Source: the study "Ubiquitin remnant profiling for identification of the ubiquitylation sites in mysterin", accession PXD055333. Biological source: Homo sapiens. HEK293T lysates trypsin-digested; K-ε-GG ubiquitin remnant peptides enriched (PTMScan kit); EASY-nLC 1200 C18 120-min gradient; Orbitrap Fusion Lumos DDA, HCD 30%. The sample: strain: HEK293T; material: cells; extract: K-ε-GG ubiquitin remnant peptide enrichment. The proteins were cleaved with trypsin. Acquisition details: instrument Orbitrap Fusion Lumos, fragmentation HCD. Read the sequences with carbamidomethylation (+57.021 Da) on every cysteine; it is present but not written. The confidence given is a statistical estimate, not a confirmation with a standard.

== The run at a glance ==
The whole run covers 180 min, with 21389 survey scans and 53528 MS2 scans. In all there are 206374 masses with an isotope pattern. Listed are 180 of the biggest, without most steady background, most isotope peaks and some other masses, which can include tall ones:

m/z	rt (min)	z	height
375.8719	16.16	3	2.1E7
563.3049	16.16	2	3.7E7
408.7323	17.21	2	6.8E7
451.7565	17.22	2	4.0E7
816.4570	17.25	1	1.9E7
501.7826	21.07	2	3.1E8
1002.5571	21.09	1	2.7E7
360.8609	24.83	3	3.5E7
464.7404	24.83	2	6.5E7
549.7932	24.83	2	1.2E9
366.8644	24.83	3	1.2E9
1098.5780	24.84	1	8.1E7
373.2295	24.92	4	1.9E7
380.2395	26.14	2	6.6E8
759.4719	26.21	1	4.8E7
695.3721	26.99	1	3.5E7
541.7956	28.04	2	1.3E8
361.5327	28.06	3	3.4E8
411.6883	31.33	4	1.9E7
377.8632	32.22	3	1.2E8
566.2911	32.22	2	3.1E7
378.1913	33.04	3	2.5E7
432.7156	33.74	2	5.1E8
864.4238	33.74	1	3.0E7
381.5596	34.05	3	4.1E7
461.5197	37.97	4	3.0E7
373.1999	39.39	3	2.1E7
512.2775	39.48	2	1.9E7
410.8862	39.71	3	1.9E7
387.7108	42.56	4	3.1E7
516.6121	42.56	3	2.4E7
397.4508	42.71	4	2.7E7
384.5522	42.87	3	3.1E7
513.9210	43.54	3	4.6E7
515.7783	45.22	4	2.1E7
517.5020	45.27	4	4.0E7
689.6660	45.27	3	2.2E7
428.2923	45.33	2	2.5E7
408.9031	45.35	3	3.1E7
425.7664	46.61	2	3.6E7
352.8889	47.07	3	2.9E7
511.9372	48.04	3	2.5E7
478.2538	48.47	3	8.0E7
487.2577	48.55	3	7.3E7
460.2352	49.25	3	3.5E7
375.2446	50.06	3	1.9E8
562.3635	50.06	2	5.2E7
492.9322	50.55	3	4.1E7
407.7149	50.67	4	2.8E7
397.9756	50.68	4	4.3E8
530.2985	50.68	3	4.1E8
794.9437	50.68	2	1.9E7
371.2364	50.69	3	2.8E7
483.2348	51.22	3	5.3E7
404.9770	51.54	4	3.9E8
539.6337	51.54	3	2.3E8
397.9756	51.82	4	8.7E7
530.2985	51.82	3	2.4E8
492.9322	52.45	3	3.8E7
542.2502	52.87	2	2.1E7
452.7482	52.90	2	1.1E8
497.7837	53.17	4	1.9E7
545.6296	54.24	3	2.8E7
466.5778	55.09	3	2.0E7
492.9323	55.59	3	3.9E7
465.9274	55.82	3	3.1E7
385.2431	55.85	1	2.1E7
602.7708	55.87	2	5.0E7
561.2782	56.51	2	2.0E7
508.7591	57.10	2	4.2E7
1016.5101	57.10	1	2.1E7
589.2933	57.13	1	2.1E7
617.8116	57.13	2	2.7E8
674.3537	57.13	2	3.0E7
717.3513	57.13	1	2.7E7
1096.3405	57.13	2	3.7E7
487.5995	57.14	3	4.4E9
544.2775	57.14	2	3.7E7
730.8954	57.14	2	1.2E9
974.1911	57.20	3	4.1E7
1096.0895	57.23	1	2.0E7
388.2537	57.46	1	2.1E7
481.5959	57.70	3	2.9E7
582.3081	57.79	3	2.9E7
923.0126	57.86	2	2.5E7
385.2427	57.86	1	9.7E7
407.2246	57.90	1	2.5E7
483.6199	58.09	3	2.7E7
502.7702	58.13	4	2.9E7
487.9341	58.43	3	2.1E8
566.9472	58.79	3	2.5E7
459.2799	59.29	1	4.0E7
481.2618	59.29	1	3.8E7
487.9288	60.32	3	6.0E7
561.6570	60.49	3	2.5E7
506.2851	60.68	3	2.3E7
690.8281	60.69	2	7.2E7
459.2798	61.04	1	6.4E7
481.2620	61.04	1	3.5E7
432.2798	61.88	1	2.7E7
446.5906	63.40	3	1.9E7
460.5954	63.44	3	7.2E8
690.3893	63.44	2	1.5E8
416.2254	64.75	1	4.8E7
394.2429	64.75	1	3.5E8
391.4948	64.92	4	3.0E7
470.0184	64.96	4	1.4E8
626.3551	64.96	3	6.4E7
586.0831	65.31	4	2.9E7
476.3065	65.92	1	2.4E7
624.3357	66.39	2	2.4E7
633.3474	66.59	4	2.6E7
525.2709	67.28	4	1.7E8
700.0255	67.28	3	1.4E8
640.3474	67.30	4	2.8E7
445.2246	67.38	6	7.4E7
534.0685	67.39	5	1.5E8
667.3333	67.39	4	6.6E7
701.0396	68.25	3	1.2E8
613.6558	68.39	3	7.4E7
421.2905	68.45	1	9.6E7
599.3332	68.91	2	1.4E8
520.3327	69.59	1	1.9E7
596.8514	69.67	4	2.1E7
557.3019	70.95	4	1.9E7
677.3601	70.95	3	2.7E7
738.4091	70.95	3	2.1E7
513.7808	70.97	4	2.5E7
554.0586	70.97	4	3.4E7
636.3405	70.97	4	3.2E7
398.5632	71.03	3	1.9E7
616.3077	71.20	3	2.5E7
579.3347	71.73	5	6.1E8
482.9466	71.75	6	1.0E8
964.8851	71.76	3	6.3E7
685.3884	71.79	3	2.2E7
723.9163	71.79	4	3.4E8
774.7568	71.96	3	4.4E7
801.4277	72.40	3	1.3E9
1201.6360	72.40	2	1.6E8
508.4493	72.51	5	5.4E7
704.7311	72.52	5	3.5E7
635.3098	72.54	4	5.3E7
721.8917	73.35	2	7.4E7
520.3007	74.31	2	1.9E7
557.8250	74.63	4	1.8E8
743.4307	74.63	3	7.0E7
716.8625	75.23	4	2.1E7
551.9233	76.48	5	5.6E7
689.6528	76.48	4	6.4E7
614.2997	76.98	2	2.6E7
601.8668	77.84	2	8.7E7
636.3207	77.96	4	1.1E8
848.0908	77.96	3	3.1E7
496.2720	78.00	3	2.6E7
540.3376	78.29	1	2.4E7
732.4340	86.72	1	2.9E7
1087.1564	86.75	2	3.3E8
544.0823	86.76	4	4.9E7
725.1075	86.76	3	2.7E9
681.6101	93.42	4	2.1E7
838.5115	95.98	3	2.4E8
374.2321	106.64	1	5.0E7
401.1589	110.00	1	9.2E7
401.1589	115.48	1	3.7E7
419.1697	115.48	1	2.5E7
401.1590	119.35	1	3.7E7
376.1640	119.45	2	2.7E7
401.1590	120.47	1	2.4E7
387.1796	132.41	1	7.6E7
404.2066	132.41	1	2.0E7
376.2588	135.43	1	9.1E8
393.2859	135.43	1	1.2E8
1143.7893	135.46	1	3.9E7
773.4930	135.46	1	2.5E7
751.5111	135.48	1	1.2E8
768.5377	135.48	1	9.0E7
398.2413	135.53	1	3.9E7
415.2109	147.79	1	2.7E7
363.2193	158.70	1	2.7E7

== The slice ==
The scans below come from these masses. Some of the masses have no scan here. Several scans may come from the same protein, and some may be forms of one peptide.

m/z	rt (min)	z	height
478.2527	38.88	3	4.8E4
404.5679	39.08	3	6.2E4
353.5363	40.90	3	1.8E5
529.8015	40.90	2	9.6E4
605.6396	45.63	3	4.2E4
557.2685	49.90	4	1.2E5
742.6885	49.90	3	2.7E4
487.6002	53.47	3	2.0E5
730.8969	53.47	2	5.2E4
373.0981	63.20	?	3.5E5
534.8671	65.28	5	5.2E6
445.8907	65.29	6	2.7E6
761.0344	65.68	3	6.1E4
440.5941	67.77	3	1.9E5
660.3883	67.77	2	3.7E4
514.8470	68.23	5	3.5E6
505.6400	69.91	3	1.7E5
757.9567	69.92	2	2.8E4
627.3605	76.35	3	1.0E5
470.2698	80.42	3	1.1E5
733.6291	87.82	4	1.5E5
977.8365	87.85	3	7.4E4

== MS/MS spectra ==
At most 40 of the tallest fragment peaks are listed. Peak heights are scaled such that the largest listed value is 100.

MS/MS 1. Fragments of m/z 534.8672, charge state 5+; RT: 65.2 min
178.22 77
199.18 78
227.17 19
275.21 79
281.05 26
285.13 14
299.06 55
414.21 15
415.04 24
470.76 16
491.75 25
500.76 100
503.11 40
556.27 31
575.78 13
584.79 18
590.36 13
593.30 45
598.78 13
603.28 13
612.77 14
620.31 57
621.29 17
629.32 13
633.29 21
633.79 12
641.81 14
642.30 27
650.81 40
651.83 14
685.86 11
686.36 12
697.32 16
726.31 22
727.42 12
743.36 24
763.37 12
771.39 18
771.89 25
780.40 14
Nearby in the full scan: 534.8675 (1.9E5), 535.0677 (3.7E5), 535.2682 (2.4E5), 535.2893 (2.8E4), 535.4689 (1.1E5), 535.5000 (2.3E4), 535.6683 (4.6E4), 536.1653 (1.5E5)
Labelled peaks: 199.18: a2, 227.17: b2, 275.21: y2, 285.13: FH internal, 491.75: y9-H2O 2+, 500.76: y9 2+, 556.27: y10-NH3 2+, 584.79: y11-NH3 2+, 590.36: y5, 593.30: y11 2+, 620.31: b10-H2O 2+, 629.32: b10 2+, 641.81: y12-H2O 2+, 642.30: y12-NH3 2+, 650.81: y12 2+, 685.86: b11 2+, 686.36: b11 2+ 13C, 727.42: y6, 743.36: b12 2+, 763.37: b13-NH3 2+, 771.89: b13 2+
Proposed peptides:
1. LIQFHFHW(kyn)GSLDGQGSEHTVDKK, 35%
Source protein: Carbonic anhydrase 2 (CA2, P00918), if the peptide is right

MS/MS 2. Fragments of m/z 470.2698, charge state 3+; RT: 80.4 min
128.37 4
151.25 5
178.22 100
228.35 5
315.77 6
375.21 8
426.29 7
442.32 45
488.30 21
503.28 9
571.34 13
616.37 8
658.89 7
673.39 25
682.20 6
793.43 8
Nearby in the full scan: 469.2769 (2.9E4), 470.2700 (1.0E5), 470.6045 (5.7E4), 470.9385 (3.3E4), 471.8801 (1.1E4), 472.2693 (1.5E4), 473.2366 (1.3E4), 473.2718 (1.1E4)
Labelled peaks: 375.21: b3, 488.30: b4, 503.28: y4, 571.34: b5-H2O, 616.37: y5, 673.39: y6, 793.43: b7
Proposed peptides:
1. RFALTFGLDQLK, 60%
2. RFALTFGLDQIK, 30%
I/L variants: identical fragment masses.
Source protein: Cohesin subunit SA-2 (STAG2, Q8N3U4) (or a close relative)

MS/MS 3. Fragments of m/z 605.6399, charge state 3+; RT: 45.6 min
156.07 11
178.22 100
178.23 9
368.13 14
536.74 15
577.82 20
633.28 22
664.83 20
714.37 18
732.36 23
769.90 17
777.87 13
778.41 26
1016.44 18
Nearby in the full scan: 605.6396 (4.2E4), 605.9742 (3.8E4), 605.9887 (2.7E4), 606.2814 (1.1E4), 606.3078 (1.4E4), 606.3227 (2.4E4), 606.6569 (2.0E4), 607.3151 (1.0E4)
Labelled peaks: 633.28: y5, 732.36: y6, 777.87: y12 2+
Proposed peptides:
1. FIHQSDLK(gg)VDENQK, 60%
Source protein: Multidrug resistance-associated protein 1 (ABCC1, P33527), if the peptide is right

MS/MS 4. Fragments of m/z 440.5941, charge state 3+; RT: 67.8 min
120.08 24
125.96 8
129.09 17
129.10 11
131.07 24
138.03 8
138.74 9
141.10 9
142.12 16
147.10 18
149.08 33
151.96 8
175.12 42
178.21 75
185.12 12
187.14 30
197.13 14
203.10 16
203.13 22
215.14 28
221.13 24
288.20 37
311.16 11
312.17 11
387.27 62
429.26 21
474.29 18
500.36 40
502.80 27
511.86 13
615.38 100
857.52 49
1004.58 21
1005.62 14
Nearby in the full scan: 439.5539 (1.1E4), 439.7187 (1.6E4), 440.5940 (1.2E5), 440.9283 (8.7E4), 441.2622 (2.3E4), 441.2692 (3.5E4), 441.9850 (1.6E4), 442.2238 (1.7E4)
Labelled peaks: 120.08: F immonium, 175.12: y1, 187.14: a2, 197.13: b2-H2O, 203.10: TT internal, 215.14: b2, 288.20: y2, 387.27: y3, 429.26: y6 2+, 500.36: y4, 502.80: y7 2+, 615.38: y5, 857.52: y6, 1004.58: y7
Proposed peptides:
1. ITTFK(gg)DLVIR, 99%
Source protein: Nuclear pore complex protein Nup155 (NUP155, O75694)

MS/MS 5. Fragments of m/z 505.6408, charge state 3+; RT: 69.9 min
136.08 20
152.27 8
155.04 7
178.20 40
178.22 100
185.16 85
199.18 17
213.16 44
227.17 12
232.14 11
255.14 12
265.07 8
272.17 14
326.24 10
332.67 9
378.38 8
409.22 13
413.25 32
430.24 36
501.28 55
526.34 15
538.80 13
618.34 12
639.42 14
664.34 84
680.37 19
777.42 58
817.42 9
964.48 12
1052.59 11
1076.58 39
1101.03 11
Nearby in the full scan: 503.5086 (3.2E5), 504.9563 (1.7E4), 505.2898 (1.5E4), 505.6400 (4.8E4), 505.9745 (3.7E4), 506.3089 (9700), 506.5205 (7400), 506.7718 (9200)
Labelled peaks: 136.08: Y immonium, 185.16: a2, 199.18: LL-CO internal, 213.16: b2, 227.17: LL internal, 255.14: y2-NH3, 272.17: y2, 326.24: b3, 332.67: y6 2+, 413.25: LGK(gg) internal, 430.24: y4, 501.28: y5, 526.34: LLGK(gg) internal, 538.80: y9 2+, 664.34: y6, 777.42: y7, 1076.58: y9
Proposed peptides:
1. IVLLGK(gg)IYAGTPR, 99%
Source protein: Nuclear pore complex protein Nup155 (NUP155, O75694)

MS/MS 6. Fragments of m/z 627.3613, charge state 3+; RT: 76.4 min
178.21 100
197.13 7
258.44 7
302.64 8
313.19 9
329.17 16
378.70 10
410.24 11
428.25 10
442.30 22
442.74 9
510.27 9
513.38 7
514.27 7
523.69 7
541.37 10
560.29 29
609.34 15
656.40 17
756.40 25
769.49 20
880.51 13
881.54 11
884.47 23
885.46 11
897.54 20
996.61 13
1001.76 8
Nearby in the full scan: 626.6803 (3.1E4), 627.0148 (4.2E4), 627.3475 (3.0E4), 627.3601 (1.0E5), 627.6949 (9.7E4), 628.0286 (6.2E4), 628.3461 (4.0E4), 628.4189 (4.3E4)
Labelled peaks: 197.13: VP internal, 329.17: b5 2+, 378.70: b6 2+, 442.30: y4, 442.74: b7 2+, 541.37: y5, 560.29: b4, 656.40: y6, 756.40: b6, 769.49: y7, 880.51: y8-NH3, 884.47: b7, 897.54: y8, 996.61: y9
Proposed peptides:
1. K(gg)SMVPVQVQLDVPVVK, 99%
Source protein: Regulator of chromosome condensation (RCC1, P18754)

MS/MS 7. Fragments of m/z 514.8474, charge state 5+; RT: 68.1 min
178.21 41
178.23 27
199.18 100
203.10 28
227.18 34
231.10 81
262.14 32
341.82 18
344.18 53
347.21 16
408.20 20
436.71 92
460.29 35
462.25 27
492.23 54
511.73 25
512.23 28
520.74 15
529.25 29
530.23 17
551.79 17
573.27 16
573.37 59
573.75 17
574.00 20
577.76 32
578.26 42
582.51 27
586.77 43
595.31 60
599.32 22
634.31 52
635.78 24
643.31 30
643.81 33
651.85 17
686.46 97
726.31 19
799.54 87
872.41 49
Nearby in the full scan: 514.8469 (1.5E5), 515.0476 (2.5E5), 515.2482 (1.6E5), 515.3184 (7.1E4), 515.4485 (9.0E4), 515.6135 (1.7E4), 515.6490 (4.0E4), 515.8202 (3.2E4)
Labelled peaks: 199.18: a2, 227.18: b2, 262.14: y2, 344.18: y3-NH3, 408.20: y7 2+, 436.71: y8 2+, 462.25: y4, 492.23: y9-NH3 2+, 520.74: y10-NH3 2+, 529.25: y10 2+, 577.76: y11-H2O 2+, 578.26: y11-NH3 2+, 586.77: y11 2+, 599.32: y5, 634.31: b10-H2O 2+, 643.31: b10 2+, 643.81: b10 2+ 13C, 872.41: y8
Proposed peptides:
1. LIQFHFHW(diox)GSLDGQGSEHTVDK, 35%
Source protein: Carbonic anhydrase 2 (CA2, P00918), if the peptide is right

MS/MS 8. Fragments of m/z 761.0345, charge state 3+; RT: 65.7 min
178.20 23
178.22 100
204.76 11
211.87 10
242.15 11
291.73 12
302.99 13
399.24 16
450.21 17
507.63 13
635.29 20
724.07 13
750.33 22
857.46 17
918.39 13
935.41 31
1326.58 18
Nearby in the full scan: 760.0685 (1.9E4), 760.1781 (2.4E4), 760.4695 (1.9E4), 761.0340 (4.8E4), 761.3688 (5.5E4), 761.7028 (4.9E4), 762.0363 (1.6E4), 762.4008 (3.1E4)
Labelled peaks: 399.24: K(gg)GV internal, 450.21: y4, 635.29: y6, 750.33: y7, 918.39: y9-NH3, 935.41: y9, 1326.58: y12
Proposed peptides:
1. SEK(gg)GVIQVYDLGQDGQGMSR, 90%
Source protein: Nuclear pore complex protein Nup155 (NUP155, O75694)

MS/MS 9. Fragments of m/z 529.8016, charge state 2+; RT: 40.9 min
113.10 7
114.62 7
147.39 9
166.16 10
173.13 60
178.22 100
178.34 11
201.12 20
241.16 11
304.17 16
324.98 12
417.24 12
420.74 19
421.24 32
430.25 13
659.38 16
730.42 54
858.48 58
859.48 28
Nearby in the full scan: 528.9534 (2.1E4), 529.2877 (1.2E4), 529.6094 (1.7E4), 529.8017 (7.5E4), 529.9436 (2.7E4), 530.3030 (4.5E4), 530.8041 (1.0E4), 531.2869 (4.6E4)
Labelled peaks: 173.13: a2, 201.12: b2, 304.17: y2, 417.24: y3, 420.74: y6-H2O 2+, 659.38: y4, 730.42: y5, 858.48: y6
Proposed peptides:
1. SLQAK(gg)LER, 99%
Source protein: Nuclear pore complex protein Nup155 (NUP155, O75694)

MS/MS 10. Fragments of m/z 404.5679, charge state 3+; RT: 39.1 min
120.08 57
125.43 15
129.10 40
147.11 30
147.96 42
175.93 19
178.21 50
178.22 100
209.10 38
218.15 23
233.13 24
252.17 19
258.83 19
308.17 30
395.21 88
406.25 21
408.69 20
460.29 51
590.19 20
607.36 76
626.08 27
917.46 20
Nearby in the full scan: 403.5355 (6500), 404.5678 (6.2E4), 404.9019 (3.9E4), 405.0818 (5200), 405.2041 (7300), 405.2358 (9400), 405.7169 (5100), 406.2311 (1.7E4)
Labelled peaks: 120.08: F immonium, 129.10: y1-H2O, 147.11: y1, 209.10: b2, 218.15: y2, 308.17: b3, 395.21: b4, 460.29: y3, 607.36: y4
Proposed peptides:
1. AHVSPLFK(gg)AK, 99%
Source protein: PAX-interacting protein 1 (PAXIP1, Q6ZW49)

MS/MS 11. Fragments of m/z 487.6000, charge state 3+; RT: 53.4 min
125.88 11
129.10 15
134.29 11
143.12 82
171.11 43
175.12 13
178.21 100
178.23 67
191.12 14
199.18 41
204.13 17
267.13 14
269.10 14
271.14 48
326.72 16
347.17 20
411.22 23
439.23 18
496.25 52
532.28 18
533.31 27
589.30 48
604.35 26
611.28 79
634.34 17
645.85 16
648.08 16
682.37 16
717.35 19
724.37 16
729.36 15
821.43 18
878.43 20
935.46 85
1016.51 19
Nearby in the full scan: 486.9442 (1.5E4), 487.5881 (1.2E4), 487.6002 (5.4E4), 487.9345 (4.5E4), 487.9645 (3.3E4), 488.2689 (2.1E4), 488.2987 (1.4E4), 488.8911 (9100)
Labelled peaks: 143.12: a2, 171.11: b2, 175.12: y1, 411.22: y7 2+, 439.23: y3, 496.25: y4, 589.30: y10 2+, 611.28: y5, 645.85: y11 2+, 724.37: y6, 821.43: y7, 878.43: y8, 935.46: y9
Proposed peptides:
1. AVLK(gg)GGPLDGTYR, 99%
Source protein: Carbonic anhydrase 2 (CA2, P00918)

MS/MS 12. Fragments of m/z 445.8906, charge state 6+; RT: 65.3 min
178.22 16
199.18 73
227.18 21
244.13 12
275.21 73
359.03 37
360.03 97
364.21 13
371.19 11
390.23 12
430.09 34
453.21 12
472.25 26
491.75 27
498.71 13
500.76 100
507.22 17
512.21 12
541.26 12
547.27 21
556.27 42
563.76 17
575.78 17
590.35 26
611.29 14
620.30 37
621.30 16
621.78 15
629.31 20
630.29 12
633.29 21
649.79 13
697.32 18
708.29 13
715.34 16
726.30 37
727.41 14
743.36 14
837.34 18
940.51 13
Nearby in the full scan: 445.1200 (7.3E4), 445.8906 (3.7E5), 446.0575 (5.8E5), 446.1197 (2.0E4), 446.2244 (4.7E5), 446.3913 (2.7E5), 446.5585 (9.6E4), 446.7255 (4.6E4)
Labelled peaks: 199.18: a2, 227.18: b2, 244.13: DK internal, 275.21: y2, 364.21: y6 2+, 390.23: y3, 453.21: HTVD internal, 472.25: y8 2+, 491.75: y9-H2O 2+, 500.76: y9 2+, 556.27: y10-NH3 2+, 590.35: y5, 620.30: b10-H2O 2+, 629.31: b10 2+, 727.41: y6, 743.36: b12 2+
Proposed peptides:
1. LIQFHFHW(kyn)GSLDGQGSEHTVDKK, 35%
Source protein: Carbonic anhydrase 2 (CA2, P00918), if the peptide is right

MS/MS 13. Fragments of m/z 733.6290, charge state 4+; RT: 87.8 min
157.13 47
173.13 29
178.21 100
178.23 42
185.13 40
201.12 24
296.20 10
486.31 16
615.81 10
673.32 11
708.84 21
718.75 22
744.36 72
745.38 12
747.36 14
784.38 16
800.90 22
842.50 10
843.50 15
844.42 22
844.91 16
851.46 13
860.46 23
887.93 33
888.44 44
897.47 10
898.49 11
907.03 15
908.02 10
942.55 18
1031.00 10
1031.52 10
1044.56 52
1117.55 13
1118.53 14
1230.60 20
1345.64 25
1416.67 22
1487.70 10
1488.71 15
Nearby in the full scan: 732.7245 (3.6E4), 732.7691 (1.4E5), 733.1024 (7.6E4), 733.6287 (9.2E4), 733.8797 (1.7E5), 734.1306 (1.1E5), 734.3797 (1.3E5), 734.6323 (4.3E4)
Labelled peaks: 157.13: a2, 173.13: LS-CO internal, 185.13: b2, 201.12: LS internal, 615.81: y10 2+, 673.32: y11 2+, 708.84: y12 2+, 744.36: y13 2+, 784.38: y6, 800.90: y14 2+, 844.42: y15 2+, 851.46: b17 2+, 887.93: y16 2+, 888.44: y16 2+ 13C, 897.47: y7, 1117.55: y21 2+, 1230.60: y10, 1345.64: y11, 1416.67: y12, 1487.70: y13, 1488.71: y13 13C
Proposed peptides:
1. AILSAK(gg)SSTAISSIAADGEFLHELEEK, 90%
Source protein: Nuclear pore complex protein Nup155 (NUP155, O75694)

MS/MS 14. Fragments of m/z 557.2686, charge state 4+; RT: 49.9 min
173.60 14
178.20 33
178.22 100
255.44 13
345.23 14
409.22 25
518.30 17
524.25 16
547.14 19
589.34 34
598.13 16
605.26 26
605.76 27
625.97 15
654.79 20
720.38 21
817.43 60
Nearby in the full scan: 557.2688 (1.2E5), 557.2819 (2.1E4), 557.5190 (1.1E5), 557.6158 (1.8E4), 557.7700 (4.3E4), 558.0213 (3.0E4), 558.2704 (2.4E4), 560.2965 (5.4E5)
Labelled peaks: 409.22: y6 2+, 518.30: y3, 589.34: y4, 605.26: b10 2+, 605.76: b10 2+ 13C, 654.79: b11 2+, 720.38: y5, 817.43: y6
Proposed peptides:
1. YDPHTGHWTNVTPMATK(gg)R, 90%
Source protein: Kelch-like protein 12 (KLHL12, Q53G59)

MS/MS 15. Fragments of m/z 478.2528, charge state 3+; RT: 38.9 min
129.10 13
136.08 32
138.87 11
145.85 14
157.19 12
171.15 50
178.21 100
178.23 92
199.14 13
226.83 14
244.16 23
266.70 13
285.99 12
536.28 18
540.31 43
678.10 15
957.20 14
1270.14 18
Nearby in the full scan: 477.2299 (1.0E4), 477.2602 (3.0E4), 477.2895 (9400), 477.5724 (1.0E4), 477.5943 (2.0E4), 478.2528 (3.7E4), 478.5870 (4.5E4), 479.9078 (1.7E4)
Labelled peaks: 129.10: y1-H2O, 136.08: Y immonium, 171.15: a2, 199.14: b2, 244.16: y2, 536.28: b5, 540.31: y5
Proposed peptides:
1. VVYSSK(gg)DPAQPK, 90%
Source protein: Multidrug resistance-associated protein 1 (ABCC1, P33527)

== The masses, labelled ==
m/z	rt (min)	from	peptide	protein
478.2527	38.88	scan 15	VVYSSK(gg)DPAQPK	ABCC1
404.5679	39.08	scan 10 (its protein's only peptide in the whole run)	AHVSPLFK(gg)AK	PAXIP1 (rests on one peptide)
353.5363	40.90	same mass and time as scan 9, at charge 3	SLQAK(gg)LER	NUP155
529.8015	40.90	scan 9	SLQAK(gg)LER	NUP155
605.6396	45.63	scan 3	FIHQSDLK(gg)VDENQK (uncertain)	ABCC1, if the peptide is right
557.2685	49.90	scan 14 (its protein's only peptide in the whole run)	YDPHTGHWTNVTPMATK(gg)R	KLHL12 (rests on one peptide)
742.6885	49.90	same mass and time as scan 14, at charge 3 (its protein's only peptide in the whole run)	YDPHTGHWTNVTPMATK(gg)R	KLHL12 (rests on one peptide)
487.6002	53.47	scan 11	AVLK(gg)GGPLDGTYR	CA2
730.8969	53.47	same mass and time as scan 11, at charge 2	AVLK(gg)GGPLDGTYR	CA2
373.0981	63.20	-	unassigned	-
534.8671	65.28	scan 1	LIQFHFHW(kyn)GSLDGQGSEHTVDKK (only a guess)	CA2, if the peptide is right
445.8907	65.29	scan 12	LIQFHFHW(kyn)GSLDGQGSEHTVDKK (only a guess)	CA2, if the peptide is right
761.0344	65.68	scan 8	SEK(gg)GVIQVYDLGQDGQGMSR	NUP155
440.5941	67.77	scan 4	ITTFK(gg)DLVIR	NUP155
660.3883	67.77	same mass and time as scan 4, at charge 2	ITTFK(gg)DLVIR	NUP155
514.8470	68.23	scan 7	LIQFHFHW(diox)GSLDGQGSEHTVDK (only a guess)	CA2, if the peptide is right
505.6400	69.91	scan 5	IVLLGK(gg)IYAGTPR	NUP155
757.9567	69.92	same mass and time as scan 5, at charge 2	IVLLGK(gg)IYAGTPR	NUP155
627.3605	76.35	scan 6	K(gg)SMVPVQVQLDVPVVK	RCC1
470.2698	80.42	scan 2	RFALTFGLDQLK (I or L uncertain)	STAG2 (or a close relative)
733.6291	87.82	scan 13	AILSAK(gg)SSTAISSIAADGEFLHELEEK	NUP155
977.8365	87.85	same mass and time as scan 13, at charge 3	AILSAK(gg)SSTAISSIAADGEFLHELEEK	NUP155

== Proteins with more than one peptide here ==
- Scans 4, 5, 8, 9 and 13: 5 peptides of Nuclear pore complex protein Nup155 (NUP155, O75694). These scans cover residues 295-314, 820-829, 1121-1147, 1248-1260 and 1382-1389 of its 1391 residues.